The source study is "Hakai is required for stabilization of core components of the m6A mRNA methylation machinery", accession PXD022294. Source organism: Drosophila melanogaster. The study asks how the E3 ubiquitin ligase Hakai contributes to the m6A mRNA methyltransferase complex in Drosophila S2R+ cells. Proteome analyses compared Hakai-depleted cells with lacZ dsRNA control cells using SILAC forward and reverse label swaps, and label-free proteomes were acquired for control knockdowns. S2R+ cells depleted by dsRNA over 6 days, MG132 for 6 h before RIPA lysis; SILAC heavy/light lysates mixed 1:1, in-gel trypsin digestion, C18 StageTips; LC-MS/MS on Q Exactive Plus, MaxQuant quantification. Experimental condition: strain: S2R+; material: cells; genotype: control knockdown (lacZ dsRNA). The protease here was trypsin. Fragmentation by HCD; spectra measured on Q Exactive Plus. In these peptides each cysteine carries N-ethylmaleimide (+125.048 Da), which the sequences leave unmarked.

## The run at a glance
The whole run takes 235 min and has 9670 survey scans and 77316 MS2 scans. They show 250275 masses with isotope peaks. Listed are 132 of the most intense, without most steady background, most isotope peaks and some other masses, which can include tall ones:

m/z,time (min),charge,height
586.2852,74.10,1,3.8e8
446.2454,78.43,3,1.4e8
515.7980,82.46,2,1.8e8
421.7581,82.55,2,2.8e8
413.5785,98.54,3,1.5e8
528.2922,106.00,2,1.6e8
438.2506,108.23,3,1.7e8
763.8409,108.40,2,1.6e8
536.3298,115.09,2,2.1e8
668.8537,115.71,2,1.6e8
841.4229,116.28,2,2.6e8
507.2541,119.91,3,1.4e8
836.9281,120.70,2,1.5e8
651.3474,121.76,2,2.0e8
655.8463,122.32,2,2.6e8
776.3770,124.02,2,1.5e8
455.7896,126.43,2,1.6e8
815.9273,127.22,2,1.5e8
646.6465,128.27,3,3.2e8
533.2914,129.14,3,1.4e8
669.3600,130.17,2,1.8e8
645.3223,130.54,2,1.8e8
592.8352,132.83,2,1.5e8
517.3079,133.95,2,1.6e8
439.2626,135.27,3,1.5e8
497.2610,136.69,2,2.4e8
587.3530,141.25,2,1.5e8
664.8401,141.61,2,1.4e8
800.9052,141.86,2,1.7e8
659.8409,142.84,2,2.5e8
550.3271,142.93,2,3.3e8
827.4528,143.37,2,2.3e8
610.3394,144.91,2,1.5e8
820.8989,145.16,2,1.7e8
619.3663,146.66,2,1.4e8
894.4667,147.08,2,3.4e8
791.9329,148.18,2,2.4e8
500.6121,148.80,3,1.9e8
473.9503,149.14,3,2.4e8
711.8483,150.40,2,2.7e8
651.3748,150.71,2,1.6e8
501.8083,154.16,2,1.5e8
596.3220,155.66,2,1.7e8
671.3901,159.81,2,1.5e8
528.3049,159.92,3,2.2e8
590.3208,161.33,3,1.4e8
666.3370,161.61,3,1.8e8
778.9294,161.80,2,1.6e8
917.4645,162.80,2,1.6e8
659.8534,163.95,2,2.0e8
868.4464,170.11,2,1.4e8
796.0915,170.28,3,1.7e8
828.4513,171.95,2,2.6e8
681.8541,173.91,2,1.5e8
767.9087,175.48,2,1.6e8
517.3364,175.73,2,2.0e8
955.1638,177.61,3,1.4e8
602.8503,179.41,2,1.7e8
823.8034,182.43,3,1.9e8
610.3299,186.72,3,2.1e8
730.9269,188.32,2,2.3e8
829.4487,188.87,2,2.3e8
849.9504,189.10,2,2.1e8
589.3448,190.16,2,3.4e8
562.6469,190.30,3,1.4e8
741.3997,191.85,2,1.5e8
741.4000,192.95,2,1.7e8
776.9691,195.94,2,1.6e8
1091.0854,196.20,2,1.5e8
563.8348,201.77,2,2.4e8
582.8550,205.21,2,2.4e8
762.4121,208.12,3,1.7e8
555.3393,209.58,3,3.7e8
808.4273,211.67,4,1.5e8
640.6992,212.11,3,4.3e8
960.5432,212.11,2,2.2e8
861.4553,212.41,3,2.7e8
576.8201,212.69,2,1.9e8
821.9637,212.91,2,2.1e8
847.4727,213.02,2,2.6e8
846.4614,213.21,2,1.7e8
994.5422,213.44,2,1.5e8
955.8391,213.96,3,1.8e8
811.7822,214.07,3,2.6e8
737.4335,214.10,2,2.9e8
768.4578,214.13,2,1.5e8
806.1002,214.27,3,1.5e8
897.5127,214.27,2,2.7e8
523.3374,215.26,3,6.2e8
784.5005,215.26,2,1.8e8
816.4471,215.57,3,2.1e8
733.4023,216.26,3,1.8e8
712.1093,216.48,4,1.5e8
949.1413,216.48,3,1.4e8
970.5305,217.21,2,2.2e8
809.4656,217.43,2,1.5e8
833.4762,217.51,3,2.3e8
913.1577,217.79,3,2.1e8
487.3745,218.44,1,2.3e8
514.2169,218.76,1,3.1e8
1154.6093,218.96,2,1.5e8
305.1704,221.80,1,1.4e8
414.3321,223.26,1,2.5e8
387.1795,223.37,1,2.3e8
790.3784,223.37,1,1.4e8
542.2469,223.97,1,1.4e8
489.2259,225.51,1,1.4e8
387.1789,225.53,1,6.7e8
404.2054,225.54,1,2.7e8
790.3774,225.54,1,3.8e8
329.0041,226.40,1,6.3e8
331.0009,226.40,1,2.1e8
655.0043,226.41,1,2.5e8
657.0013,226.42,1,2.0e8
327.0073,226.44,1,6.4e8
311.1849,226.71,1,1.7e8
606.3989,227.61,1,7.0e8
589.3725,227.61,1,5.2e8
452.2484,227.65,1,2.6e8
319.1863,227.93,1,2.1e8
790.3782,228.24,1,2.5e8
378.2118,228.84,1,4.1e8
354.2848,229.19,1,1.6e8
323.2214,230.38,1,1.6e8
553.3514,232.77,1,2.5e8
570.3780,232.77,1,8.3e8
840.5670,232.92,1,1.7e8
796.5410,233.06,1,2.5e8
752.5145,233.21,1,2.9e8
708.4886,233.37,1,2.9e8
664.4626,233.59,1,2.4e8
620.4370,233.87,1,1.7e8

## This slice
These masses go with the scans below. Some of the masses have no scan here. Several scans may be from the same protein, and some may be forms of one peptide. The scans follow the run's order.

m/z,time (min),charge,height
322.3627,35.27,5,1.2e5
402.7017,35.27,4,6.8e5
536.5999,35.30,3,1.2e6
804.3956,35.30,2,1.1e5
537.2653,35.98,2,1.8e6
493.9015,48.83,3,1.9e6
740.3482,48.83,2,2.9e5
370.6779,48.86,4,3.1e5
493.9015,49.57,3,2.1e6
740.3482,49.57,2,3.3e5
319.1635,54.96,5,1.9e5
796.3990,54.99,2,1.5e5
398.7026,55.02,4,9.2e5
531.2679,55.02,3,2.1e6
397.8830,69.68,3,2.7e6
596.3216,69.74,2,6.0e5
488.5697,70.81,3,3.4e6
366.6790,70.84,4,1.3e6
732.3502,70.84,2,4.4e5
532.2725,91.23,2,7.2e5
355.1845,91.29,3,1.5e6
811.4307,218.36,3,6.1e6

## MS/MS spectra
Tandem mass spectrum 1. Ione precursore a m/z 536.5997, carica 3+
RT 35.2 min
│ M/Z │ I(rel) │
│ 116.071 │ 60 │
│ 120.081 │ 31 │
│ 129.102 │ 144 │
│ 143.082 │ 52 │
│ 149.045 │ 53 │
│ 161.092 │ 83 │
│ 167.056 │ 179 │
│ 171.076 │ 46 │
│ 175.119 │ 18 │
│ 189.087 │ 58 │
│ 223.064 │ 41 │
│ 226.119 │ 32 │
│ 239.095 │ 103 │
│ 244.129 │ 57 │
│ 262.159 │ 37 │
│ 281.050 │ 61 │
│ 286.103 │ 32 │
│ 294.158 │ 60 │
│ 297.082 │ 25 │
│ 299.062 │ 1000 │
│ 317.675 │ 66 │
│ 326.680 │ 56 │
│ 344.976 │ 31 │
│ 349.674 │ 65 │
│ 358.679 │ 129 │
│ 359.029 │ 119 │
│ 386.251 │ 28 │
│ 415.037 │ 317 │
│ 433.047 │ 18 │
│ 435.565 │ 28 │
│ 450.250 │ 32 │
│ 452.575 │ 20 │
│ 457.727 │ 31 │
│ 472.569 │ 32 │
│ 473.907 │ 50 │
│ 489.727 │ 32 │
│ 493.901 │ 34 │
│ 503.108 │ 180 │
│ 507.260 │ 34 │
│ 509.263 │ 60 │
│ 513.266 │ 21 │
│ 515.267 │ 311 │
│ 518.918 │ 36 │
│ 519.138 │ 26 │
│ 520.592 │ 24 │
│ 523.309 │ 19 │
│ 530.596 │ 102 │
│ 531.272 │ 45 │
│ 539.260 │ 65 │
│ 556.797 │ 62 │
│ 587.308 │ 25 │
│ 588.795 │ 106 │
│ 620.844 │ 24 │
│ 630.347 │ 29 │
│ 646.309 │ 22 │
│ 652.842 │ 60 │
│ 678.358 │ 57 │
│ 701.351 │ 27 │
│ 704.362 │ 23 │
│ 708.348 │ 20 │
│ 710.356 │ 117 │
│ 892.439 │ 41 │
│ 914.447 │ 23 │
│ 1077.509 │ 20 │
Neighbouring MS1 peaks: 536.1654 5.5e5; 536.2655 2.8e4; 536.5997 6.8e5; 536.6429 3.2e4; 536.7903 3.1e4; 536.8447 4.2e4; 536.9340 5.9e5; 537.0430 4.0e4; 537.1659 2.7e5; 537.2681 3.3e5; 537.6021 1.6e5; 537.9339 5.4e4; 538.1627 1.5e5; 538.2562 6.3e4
Labelled peaks:
450.250	y3 +M(ox)RK
587.308	y4 +H
294.158	y4^2+
358.679	y5^2+ +E
489.727	y7^2+ +FD
1077.509	y8 +V
539.260	y8^2+
588.795	y9^2+ +V
652.842	y10^2+ +K
435.565	y10^3+
710.356	y11^2+ +D
473.907	y11^3+
189.087	b2 +ST
531.272	b5 +DKV
630.347	b6 +V
892.439	b8 +FD
129.102	y1-18
386.251	y3-64
523.309	y4-64
262.159	y4-64^2+
326.680	y5-64^2+
349.674	y5-18^2+
914.447	y7-64
457.727	y7-64^2+
507.260	y8-64^2+
556.797	y9-64^2+
620.844	y10-64^2+
678.358	y11-64^2+
701.351	y11-18^2+
171.076	b2-18
286.103	b3-18
513.266	b5-18
161.092	a2
515.267	precursor-64^3+
530.596	precursor-18^3+
120.081	imm F
What it could be:
1. STDKVVFDEHM(ox)RK | confident

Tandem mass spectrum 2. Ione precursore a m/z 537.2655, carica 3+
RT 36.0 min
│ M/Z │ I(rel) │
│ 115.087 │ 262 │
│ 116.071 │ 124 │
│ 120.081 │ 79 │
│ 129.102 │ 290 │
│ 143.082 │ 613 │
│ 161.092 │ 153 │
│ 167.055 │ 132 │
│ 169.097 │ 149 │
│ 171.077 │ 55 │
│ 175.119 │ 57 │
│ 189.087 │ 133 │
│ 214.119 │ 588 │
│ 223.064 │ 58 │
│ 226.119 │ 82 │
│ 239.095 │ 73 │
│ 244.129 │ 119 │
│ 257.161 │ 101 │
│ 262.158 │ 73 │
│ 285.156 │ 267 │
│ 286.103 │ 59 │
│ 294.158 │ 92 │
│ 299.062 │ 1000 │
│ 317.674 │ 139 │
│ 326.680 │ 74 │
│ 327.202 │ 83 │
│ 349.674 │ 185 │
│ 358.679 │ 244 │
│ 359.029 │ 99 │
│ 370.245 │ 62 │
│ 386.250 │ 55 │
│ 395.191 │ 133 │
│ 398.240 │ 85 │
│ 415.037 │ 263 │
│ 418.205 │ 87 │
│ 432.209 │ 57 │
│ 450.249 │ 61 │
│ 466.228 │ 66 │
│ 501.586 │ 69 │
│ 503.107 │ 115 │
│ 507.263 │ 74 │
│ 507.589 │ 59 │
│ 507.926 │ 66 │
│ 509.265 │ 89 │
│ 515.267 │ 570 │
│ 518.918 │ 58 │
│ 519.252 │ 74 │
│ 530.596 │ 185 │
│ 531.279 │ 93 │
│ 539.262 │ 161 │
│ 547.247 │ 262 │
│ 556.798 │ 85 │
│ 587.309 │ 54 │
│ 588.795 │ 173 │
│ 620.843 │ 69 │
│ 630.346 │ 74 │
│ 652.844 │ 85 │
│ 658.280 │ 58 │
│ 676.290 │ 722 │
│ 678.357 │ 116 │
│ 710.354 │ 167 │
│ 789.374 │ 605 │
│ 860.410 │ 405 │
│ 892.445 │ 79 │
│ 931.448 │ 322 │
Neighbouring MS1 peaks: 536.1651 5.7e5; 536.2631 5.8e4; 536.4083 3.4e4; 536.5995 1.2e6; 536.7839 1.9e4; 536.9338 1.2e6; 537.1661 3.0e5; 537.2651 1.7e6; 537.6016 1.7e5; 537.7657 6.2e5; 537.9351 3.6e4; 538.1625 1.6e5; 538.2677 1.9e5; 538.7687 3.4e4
Labelled peaks:
450.249	y3 +M(ox)RK
587.309	y4 +H
294.158	y4^2+
358.679	y5^2+ +E
539.262	y8^2+ +VFD
588.795	y9^2+ +V
652.844	y10^2+ +K
710.354	y11^2+ +D
507.589	y12^3+ +T
189.087	b2 +ST
432.209	b4 +DK
531.279	b5 +V
630.346	b6 +V
892.445	b8 +FD
129.102	y1-18
386.250	y3-64
262.158	y4-64^2+
326.680	y5-64^2+
349.674	y5-18^2+
507.263	y8-64^2+
556.798	y9-64^2+
620.843	y10-64^2+
678.357	y11-64^2+
171.077	b2-18
286.103	b3-18
161.092	a2
515.267	precursor-64^3+
530.596	precursor-18^3+
120.081	imm F
507.926	y12^3+ M+1
What it could be:
1. STDKVVFDEHM(ox)RK via the M+2 peak | probable

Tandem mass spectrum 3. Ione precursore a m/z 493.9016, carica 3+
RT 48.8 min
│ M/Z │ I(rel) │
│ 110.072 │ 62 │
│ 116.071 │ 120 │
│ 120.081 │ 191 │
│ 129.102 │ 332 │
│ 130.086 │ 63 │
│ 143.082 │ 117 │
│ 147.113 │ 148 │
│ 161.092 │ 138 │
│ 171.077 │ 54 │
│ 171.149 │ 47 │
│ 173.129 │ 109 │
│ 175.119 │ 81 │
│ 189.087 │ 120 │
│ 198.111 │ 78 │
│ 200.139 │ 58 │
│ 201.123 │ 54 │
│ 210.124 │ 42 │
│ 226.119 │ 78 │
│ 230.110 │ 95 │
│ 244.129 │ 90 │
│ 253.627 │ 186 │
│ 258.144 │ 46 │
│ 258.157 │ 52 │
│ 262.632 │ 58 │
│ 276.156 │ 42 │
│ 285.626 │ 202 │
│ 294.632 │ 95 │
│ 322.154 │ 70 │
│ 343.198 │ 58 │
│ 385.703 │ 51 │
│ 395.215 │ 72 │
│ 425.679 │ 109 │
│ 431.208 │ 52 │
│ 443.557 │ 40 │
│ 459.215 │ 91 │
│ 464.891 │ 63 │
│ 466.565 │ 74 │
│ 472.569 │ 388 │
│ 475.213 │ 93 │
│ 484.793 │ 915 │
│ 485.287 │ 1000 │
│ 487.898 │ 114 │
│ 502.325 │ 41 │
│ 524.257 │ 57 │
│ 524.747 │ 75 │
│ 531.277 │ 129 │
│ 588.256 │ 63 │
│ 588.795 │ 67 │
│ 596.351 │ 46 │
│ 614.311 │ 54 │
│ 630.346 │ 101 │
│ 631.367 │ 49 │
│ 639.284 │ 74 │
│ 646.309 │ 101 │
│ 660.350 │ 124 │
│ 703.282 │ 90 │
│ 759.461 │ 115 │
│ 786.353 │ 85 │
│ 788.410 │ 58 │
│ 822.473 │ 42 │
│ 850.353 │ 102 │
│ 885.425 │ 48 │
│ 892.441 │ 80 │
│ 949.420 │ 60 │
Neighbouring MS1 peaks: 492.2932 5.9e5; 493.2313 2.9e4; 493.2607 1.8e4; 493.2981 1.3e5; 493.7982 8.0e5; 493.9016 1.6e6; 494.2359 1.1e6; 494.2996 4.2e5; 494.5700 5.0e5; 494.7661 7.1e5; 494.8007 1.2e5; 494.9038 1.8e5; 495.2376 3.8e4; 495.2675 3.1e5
Against scan 1, this peptide measures about 128.09 Da lighter. The peaks in common include that scan's b2, b5, b6 and b8. Moved by the same mass, divided by the ion's charge: scan 1's y3 to 322.154 (y2 here), y4 to 459.215 (y3 here), y4^2+ to 230.110 (y3^2+ here), y5^2+ to 294.632 (y4^2+ here), y7^2+ to 425.679 (y6^2+ here).
Labelled peaks:
175.119	y1 +R
322.154	y2 +M(ox)
459.215	y3 +H
230.110	y3^2+
588.256	y4 +E
294.632	y4^2+
703.282	y5 +D
850.353	y6 +F
425.679	y6^2+
949.420	y7 +V
475.213	y7^2+
524.747	y8^2+ +V
588.795	y9^2+ +K
646.309	y10^2+ +D
431.208	y10^3+
464.891	y11^3+ +T
189.087	b2 +ST
531.277	b5 +DKV
630.346	b6 +V
892.441	b8 +FD
258.157	y2-64
395.215	y3-64
198.111	y3-64^2+
524.257	y4-64
262.632	y4-64^2+
285.626	y4-18^2+
639.284	y5-64
786.353	y6-64
885.425	y7-64
614.311	y10-64^2+
171.077	b2-18
161.092	a2
472.569	precursor-64^3+
487.898	precursor-18^3+
343.198	int. DKV
110.072	imm H
120.081	imm F
What it could be:
1. STDKVVFDEHM(ox)R | confident

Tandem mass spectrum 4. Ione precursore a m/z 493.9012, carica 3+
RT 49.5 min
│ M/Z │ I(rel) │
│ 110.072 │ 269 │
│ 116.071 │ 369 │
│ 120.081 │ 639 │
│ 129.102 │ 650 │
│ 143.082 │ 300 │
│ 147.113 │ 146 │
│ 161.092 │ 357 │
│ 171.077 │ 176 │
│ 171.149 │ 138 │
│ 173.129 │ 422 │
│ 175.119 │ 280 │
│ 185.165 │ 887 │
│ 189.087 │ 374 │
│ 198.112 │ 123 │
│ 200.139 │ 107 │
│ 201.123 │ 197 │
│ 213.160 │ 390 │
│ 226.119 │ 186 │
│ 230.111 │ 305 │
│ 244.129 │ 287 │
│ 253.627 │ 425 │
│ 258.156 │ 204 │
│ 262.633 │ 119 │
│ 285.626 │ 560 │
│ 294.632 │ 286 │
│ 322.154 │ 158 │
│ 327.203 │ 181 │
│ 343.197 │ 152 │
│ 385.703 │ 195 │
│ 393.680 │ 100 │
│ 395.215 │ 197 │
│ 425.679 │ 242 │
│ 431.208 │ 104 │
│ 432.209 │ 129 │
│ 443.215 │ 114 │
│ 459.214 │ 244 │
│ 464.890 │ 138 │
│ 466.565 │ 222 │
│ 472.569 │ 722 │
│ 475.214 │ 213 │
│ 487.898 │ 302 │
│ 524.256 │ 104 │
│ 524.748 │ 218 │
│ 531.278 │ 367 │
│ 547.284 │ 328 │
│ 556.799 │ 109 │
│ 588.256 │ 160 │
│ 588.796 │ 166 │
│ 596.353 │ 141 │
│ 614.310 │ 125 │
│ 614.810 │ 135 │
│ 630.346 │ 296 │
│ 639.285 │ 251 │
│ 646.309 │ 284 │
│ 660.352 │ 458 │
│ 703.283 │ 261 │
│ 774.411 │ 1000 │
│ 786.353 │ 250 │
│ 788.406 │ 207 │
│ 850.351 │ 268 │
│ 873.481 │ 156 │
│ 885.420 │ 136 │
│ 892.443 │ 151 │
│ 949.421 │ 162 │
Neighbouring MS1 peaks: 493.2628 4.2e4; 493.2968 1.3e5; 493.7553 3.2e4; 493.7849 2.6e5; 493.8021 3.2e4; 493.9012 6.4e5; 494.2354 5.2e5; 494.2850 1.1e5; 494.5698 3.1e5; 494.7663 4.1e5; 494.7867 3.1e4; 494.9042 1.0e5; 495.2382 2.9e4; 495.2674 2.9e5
Same precursor as scan 3. Recurring here: scan 3's y6^2+, y7, y7^2+, y8^2+, y9^2+, y10^2+, y10^3+ and y11^3+.
Labelled peaks:
175.119	y1 +R
322.154	y2 +M(ox)
459.214	y3 +H
230.111	y3^2+
588.256	y4 +E
294.632	y4^2+
703.283	y5 +D
850.351	y6 +F
425.679	y6^2+
949.421	y7 +V
475.214	y7^2+
524.748	y8^2+ +V
588.796	y9^2+ +K
646.309	y10^2+ +D
431.208	y10^3+
464.890	y11^3+ +T
189.087	b2 +ST
432.209	b4 +DK
531.278	b5 +V
630.346	b6 +V
892.443	b8 +FD
258.156	y2-64
395.215	y3-64
198.112	y3-64^2+
524.256	y4-64
262.633	y4-64^2+
285.626	y4-18^2+
639.285	y5-64
786.353	y6-64
393.680	y6-64^2+
885.420	y7-64
443.215	y7-64^2+
556.799	y9-64^2+
614.310	y10-64^2+
171.077	b2-18
161.092	a2
472.569	precursor-64^3+
487.898	precursor-18^3+
343.197	int. DKV
110.072	imm H
120.081	imm F
614.810	y10-64^2+ M+1
What it could be:
1. STDKVVFDEHM(ox)R | confident

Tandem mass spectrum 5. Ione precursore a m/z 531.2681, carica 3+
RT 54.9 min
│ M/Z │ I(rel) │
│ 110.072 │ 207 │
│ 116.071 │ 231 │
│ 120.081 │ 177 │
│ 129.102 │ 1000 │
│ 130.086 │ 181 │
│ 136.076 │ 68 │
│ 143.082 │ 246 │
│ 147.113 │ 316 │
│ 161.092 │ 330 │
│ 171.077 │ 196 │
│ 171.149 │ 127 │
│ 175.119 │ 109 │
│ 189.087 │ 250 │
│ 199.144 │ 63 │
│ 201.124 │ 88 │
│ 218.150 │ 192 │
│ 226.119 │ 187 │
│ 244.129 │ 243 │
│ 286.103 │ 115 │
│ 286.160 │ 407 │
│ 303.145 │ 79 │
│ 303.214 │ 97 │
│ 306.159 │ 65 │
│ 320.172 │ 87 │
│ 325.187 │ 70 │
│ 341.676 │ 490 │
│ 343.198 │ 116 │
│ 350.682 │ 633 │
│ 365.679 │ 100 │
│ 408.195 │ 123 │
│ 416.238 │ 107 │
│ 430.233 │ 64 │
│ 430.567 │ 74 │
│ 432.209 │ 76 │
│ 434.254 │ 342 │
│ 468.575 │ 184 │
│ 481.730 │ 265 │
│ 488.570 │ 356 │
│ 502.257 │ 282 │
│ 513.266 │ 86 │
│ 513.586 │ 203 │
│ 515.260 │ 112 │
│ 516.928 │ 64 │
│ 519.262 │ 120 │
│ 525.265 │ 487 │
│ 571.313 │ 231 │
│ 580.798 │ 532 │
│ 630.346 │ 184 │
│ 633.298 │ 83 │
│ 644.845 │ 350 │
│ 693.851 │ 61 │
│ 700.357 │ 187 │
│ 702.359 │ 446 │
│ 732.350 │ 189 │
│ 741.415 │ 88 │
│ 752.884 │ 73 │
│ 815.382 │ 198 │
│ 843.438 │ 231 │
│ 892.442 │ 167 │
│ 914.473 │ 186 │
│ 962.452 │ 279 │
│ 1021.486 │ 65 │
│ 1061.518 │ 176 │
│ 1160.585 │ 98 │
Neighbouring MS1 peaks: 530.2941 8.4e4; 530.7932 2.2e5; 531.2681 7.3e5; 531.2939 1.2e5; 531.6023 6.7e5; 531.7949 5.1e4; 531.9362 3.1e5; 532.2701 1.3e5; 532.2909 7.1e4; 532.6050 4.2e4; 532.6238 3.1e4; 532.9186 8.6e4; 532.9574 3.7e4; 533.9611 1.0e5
Compared with scan 1, this peptide measures about 15.99 Da lighter. The peaks in common include scan 1's b2, b6 and b8. Moved by the same mass, divided by the ion's charge: that scan's y3 to 434.254, y4 to 571.313, y4^2+ to 286.160, y5^2+ to 350.682, y7^2+ to 481.730.
Labelled peaks:
147.113	y1 +K
303.214	y2 +R
434.254	y3 +M
571.313	y4 +H
286.160	y4^2+
700.357	y5 +E
350.682	y5^2+
815.382	y6 +D
408.195	y6^2+
962.452	y7 +F
481.730	y7^2+
1061.518	y8 +V
1160.585	y9 +V
580.798	y9^2+
644.845	y10^2+ +K
430.233	y10^3+
702.359	y11^2+ +D
468.575	y11^3+
752.884	y12^2+ +T
502.257	y12^3+
189.087	b2 +ST
432.209	b4 +DK
630.346	b6 +VV
892.442	b8 +FD
1021.486	b9 +E
129.102	y1-18
130.086	y1-17
341.676	y5-18^2+
693.851	y11-17^2+
171.077	b2-18
286.103	b3-18
513.266	b5-18
161.092	a2
525.265	precursor-18^3+
171.149	int. VV-28
199.144	int. VV
244.129	int. DK
343.198	int. DKV
110.072	imm H
120.081	imm F
430.567	y10^3+ M+1
What it could be:
1. STDKVVFDEHMRK | confident
Apparently also in the isolation window: YRPESPLAK/2 at m/z 530.79, with y2 218.150, b2 320.172, b5 633.298, y7 741.415, b7 843.438, b8 914.473

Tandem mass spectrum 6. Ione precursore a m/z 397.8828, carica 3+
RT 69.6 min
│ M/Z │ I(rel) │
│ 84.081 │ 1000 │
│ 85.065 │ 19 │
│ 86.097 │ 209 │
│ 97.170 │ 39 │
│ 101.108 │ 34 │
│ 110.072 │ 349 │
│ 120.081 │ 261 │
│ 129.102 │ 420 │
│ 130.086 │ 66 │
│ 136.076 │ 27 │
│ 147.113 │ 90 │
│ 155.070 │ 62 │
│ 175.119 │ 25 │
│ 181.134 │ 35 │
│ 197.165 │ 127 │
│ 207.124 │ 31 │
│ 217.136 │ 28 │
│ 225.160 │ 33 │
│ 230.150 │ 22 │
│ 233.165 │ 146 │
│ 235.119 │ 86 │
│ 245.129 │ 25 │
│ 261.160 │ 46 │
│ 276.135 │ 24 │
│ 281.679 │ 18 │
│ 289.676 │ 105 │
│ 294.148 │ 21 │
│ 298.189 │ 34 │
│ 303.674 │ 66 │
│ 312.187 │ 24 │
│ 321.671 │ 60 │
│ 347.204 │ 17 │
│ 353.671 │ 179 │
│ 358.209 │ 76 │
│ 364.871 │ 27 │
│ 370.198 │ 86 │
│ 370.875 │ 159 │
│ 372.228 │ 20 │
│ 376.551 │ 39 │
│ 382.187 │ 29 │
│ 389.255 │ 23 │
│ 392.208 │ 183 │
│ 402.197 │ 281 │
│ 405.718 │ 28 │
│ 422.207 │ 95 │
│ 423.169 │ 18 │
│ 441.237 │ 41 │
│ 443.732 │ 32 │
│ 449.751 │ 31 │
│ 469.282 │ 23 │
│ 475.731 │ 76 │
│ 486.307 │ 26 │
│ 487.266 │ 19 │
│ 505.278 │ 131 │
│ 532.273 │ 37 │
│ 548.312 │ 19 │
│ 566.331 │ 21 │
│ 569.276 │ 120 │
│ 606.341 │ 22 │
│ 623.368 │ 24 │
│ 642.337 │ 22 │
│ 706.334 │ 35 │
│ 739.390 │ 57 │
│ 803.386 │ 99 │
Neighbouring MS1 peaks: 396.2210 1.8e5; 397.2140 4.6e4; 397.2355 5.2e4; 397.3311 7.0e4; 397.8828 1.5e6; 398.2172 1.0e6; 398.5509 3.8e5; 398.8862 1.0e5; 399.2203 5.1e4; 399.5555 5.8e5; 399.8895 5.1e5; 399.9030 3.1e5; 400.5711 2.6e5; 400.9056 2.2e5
Labelled peaks:
147.113	y1 +K
294.148	y2 +M(ox)
422.207	y4 +GA
569.276	y5 +F
706.334	y6 +H
353.671	y6^2+
803.386	y7 +P
402.197	y7^2+
475.731	y8^2+ +F
532.273	y9^2+ +I
389.255	b3 +KIF
486.307	b4 +P
623.368	b5 +H
312.187	b5^2+
449.751	b8^2+ +FGA
129.102	y1-18
130.086	y1-17
230.150	y2-64
276.135	y2-18
358.209	y4-64
505.278	y5-64
642.337	y6-64
321.671	y6-64^2+
739.390	y7-64
370.198	y7-64^2+
443.732	y8-64^2+
225.160	b2-17
372.228	b3-17
469.282	b4-17
606.341	b5-17
303.674	b5-17^2+
405.718	b7-17^2+
441.237	b8-17^2+
101.108	a1
376.551	precursor-64^3+
392.208	precursor-17^3+
207.124	int. PH-28
217.136	int. FP-28
233.165	int. IF-28
235.119	int. PH
245.129	int. FP
261.160	int. IF
382.187	int. FPH
423.169	int. FGAM(ox)
84.081	imm K-17
86.097	imm L/I
110.072	imm H
120.081	imm F
What it could be:
1. KIFPHFGAM(ox)K | confident

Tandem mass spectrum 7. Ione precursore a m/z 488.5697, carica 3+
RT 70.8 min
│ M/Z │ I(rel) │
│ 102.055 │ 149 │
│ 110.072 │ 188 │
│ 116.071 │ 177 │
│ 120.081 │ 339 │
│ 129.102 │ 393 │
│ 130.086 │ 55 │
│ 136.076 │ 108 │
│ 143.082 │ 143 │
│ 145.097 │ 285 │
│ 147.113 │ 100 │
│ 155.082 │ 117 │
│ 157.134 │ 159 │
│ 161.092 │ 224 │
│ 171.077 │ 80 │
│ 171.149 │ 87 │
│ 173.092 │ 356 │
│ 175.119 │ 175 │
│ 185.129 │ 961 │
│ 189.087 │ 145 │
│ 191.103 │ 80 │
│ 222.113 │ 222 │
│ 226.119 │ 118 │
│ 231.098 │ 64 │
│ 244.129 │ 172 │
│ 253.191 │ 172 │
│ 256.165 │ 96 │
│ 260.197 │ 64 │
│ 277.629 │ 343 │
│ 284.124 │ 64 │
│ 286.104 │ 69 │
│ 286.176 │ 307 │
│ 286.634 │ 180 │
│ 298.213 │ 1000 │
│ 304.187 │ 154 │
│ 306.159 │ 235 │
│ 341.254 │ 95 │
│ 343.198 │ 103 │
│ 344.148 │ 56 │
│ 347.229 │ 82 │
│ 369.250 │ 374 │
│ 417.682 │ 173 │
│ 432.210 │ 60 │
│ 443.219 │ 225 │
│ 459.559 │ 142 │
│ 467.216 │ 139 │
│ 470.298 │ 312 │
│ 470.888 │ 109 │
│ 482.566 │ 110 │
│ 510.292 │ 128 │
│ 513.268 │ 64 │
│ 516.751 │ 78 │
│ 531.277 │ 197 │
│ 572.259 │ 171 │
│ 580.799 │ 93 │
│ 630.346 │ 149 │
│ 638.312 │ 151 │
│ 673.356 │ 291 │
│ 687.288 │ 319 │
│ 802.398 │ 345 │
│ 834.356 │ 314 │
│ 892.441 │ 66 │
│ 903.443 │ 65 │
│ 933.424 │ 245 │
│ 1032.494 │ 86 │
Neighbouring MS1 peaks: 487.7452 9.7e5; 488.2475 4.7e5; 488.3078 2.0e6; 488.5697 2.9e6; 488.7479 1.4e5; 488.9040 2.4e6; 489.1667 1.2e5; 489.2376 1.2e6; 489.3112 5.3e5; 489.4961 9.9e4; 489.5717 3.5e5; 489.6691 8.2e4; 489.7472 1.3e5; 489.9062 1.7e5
Relative to scan 4, the neutral mass is about 15.99 Da lighter. The peaks in common include scan 4's b2, b4, b5, b6, b8 and y1. Shifted by that mass, divided by the ion's charge: that scan's y2 to 306.159, y3 to 443.219, y3^2+ to 222.113, y4 to 572.259, y4^2+ to 286.634.
Labelled peaks:
175.119	y1 +R
306.159	y2 +M
443.219	y3 +H
222.113	y3^2+
572.259	y4 +E
286.634	y4^2+
687.288	y5 +D
344.148	y5^2+
834.356	y6 +F
417.682	y6^2+
933.424	y7 +V
467.216	y7^2+
1032.494	y8 +V
516.751	y8^2+
580.799	y9^2+ +K
638.312	y10^2+ +D
459.559	y11^3+ +T
189.087	b2 +ST
432.210	b4 +DK
531.277	b5 +V
630.346	b6 +V
892.441	b8 +FD
277.629	y4-18^2+
171.077	b2-18
286.104	b3-18
513.268	b5-18
161.092	a2
482.566	precursor-18^3+
343.198	int. DKV
102.055	imm E
110.072	imm H
120.081	imm F
What it could be:
1. STDKVVFDEHMR | confident

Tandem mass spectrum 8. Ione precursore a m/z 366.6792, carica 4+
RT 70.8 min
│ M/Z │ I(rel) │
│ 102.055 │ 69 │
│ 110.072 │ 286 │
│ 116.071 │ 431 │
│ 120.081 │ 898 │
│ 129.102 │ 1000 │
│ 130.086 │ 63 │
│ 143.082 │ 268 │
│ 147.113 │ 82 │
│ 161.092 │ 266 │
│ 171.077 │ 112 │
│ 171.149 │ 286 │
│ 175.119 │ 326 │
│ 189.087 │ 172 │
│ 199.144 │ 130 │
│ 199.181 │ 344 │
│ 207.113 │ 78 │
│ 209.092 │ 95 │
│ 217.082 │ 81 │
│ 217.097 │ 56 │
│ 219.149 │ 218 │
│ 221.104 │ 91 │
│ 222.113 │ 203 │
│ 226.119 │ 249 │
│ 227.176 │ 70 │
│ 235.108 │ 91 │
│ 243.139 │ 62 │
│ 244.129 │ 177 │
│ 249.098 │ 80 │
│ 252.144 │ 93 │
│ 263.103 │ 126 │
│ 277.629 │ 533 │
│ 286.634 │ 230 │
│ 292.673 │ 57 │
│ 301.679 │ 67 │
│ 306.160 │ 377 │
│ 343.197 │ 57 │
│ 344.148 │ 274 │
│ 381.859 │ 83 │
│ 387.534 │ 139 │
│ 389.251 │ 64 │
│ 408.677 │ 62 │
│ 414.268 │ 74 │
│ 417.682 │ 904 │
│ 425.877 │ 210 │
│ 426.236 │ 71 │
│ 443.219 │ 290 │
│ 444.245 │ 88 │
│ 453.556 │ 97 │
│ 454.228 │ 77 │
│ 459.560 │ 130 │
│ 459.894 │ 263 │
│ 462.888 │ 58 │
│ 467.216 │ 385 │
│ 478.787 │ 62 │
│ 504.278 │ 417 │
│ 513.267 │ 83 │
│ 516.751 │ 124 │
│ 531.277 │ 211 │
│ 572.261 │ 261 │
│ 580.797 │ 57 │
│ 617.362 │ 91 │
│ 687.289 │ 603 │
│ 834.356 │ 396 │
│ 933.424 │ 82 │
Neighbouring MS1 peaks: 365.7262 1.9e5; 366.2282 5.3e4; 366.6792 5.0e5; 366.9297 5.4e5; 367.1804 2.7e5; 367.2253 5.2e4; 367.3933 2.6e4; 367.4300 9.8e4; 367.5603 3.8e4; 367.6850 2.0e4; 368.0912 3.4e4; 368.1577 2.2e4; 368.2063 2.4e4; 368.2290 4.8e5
Same neutral mass as scan 7, in a different charge state and at about the same time. The peaks in common include that scan's y5^2+, y6, y6^2+, y7, y7^2+, y8^2+, y9^2+ and y11^3+.
Labelled peaks:
175.119	y1 +R
306.160	y2 +M
443.219	y3 +H
222.113	y3^2+
572.261	y4 +E
286.634	y4^2+
687.289	y5 +D
344.148	y5^2+
834.356	y6 +F
417.682	y6^2+
933.424	y7 +V
467.216	y7^2+
516.751	y8^2+ +V
580.797	y9^2+ +K
387.534	y9^3+
425.877	y10^3+ +D
459.560	y11^3+ +T
189.087	b2 +ST
531.277	b5 +DKV
277.629	y4-18^2+
408.677	y6-18^2+
171.077	b2-18
513.267	b5-18
161.092	a2
171.149	int. VV-28
199.144	int. VV
217.082	int. TD
235.108	int. FD-28
244.129	int. DK
263.103	int. FD
343.197	int. DKV
444.245	int. TDKV
102.055	imm E
110.072	imm H
120.081	imm F
What it could be:
1. STDKVVFDEHMR | confident

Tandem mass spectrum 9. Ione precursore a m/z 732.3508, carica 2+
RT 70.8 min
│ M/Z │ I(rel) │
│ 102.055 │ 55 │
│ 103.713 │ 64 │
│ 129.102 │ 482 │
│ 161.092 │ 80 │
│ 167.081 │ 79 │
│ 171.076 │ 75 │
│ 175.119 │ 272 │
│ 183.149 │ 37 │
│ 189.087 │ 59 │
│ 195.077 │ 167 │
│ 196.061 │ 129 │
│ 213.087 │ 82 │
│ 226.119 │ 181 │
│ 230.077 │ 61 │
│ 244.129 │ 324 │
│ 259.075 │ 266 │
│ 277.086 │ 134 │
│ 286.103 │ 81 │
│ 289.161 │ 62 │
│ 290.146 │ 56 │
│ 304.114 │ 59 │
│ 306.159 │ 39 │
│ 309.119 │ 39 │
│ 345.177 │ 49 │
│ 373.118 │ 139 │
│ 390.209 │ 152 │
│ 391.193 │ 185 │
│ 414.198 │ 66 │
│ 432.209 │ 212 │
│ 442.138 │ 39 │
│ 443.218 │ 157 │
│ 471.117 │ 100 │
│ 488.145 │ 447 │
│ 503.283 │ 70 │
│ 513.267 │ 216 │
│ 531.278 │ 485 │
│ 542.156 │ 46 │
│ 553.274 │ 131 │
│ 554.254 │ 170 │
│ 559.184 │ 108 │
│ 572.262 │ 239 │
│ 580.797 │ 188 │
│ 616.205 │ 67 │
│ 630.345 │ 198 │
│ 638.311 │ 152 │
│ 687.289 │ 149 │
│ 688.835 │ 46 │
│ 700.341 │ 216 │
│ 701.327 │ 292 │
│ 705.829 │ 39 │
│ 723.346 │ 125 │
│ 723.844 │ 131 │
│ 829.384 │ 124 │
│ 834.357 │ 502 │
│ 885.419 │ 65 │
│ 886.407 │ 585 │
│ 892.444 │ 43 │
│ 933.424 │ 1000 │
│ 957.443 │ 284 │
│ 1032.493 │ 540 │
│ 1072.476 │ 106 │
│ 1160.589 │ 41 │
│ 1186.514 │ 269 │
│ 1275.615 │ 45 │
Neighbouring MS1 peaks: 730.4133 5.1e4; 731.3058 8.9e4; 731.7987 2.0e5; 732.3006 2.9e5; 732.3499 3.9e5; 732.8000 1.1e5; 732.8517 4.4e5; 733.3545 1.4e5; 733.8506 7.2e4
The same neutral mass as scan 7, at another charge and at about the same time. Recurring here: that scan's y3, y4, y5, y6, y7, y8, y9^2+ and y10^2+.
Labelled peaks:
175.119	y1 +R
306.159	y2 +M
443.218	y3 +H
572.262	y4 +E
687.289	y5 +D
834.357	y6 +F
933.424	y7 +V
1032.493	y8 +V
1160.589	y9 +K
580.797	y9^2+
1275.615	y10 +D
638.311	y10^2+
688.835	y11^2+ +T
189.087	b2 +ST
304.114	b3 +D
432.209	b4 +K
531.278	b5 +V
630.345	b6 +V
892.444	b8 +FD
554.254	y4-18
171.076	b2-18
286.103	b3-18
414.198	b4-18
513.267	b5-18
161.092	a2
503.283	a5
723.346	precursor-18^2+
723.844	precursor-17^2+
244.129	int. DK
345.177	int. TDK
102.055	imm E
What it could be:
1. STDKVVFDEHMR | confident

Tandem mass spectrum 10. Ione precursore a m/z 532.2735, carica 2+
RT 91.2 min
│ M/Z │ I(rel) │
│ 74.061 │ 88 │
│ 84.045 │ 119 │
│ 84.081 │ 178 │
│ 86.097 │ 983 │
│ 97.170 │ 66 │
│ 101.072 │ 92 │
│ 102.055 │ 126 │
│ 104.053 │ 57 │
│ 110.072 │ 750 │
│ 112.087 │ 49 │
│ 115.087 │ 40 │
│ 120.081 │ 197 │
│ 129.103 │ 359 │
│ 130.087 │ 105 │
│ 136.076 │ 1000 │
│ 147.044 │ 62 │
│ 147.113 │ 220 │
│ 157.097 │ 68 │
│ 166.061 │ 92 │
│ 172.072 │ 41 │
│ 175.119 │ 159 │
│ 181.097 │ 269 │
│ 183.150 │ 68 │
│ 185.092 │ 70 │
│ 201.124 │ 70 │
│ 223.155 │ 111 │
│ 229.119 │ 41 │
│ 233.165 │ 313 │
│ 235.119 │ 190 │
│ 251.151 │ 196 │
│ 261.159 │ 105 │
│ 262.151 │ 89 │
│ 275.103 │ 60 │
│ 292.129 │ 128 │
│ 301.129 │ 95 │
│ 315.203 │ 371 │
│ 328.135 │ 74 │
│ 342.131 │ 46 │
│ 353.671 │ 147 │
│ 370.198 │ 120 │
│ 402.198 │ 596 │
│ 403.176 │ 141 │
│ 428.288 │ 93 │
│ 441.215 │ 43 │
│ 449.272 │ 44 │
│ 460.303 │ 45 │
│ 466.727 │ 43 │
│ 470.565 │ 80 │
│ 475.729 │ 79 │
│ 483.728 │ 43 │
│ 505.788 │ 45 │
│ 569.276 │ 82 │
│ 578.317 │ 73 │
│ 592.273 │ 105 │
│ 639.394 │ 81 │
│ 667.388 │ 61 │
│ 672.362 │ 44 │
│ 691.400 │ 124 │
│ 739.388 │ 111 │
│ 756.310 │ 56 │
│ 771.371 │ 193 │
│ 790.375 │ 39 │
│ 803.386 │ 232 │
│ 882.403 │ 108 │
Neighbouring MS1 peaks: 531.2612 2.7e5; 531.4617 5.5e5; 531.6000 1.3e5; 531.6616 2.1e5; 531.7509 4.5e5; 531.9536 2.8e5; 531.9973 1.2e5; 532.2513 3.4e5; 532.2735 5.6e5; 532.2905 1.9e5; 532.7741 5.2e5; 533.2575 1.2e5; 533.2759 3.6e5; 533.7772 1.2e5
Compared with scan 6, the neutral mass is about 128.09 Da lighter. Recurring here: that scan's y1, y5, y6^2+, y7, y7^2+ and y8^2+. Moved by the same mass: scan 6's b3 to 261.159 (b2 here).
Labelled peaks:
147.113	y1 +K
569.276	y5
353.671	y6^2+ +H
803.386	y7 +P
402.198	y7^2+
475.729	y8^2+ +F
261.159	b2 +IF
129.103	y1-18
130.087	y1-17
739.388	y7-64
370.198	y7-64^2+
233.165	a2
84.081	imm K-17
86.097	imm L/I
104.053	imm M
110.072	imm H
120.081	imm F
What it could be:
1. IFPHFGAM(ox)K | confident

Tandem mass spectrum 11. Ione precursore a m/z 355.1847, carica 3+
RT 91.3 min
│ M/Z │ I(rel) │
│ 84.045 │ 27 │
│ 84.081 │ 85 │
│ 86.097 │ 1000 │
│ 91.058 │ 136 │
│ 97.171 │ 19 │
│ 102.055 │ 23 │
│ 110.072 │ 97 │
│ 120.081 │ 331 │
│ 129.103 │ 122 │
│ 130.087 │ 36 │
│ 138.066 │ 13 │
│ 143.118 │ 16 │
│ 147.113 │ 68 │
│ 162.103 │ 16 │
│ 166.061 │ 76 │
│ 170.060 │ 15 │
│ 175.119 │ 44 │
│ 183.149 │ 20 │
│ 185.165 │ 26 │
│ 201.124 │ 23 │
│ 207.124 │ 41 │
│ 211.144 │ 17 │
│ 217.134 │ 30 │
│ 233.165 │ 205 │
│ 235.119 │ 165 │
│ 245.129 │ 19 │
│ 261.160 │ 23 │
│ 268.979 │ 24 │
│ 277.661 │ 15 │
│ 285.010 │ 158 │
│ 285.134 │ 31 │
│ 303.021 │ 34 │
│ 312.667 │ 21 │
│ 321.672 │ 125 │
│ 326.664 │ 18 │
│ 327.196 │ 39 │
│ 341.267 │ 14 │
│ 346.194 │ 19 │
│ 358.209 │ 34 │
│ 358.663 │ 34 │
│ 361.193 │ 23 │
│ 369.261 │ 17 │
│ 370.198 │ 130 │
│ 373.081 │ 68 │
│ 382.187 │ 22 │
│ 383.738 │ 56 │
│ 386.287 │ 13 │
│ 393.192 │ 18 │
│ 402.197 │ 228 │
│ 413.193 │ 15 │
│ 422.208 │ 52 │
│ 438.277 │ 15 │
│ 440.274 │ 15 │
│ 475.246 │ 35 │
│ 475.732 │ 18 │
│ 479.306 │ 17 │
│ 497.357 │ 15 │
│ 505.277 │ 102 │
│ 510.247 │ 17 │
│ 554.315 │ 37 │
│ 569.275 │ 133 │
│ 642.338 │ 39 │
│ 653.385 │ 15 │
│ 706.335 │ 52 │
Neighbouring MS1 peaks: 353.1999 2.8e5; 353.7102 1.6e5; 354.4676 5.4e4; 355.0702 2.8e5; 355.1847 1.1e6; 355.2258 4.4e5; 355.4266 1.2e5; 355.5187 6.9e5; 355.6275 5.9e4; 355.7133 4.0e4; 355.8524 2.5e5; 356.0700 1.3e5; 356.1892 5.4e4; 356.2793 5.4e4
Same neutral mass as scan 10, at another charge and at about the same time. Shared peaks include scan 10's b2, y1, y5, y7^2+ and y8^2+.
Labelled peaks:
147.113	y1 +K
422.208	y4 +GAM(ox)
569.275	y5 +F
706.335	y6 +H
402.197	y7^2+ +P
475.732	y8^2+ +F
261.160	b2 +IF
358.209	b3 +P
642.338	b5 +HF
321.672	b5^2+
129.103	y1-18
130.087	y1-17
505.277	y5-64
370.198	y7-64^2+
312.667	b5-18^2+
233.165	a2
207.124	int. PH-28
217.134	int. FP-28
235.119	int. PH
245.129	int. FP
285.134	int. HF
382.187	int. FPH
413.193	int. HFGA
510.247	int. PHFGA
84.081	imm K-17
86.097	imm L/I
110.072	imm H
120.081	imm F
What it could be:
1. IFPHFGAM(ox)K | confident

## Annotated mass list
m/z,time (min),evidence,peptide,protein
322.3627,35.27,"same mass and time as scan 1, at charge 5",STDKVVFDEHM(ox)RK,pzg
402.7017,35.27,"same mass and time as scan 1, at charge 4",STDKVVFDEHM(ox)RK,pzg
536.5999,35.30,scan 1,STDKVVFDEHM(ox)RK,pzg
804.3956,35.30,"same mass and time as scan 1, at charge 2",STDKVVFDEHM(ox)RK,pzg
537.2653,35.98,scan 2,STDKVVFDEHM(ox)RK via the M+2 peak,pzg
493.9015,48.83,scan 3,STDKVVFDEHM(ox)R,pzg
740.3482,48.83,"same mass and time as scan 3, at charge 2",STDKVVFDEHM(ox)R,pzg
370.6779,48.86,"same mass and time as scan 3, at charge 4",STDKVVFDEHM(ox)R,pzg
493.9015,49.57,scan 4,STDKVVFDEHM(ox)R,pzg
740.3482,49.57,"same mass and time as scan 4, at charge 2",STDKVVFDEHM(ox)R,pzg
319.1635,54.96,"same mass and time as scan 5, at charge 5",STDKVVFDEHMRK,pzg
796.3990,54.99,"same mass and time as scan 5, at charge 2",STDKVVFDEHMRK,pzg
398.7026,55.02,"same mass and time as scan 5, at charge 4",STDKVVFDEHMRK,pzg
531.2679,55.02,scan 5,STDKVVFDEHMRK,pzg
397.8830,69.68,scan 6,KIFPHFGAM(ox)K,pzg
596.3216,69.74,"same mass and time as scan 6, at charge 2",KIFPHFGAM(ox)K,pzg
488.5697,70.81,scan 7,STDKVVFDEHMR,pzg
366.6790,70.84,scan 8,STDKVVFDEHMR,pzg
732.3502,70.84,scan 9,STDKVVFDEHMR,pzg
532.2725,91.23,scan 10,IFPHFGAM(ox)K,pzg
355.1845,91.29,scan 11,IFPHFGAM(ox)K,pzg
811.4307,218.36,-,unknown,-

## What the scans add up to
- Scans 1, 2, 3, 4, 5, 6, 7, 8, 9, 10 and 11: 4 peptides of LD15904p (pzg, Q9VP57). These scans cover residues 273-282 and 367-379 of its 996 residues.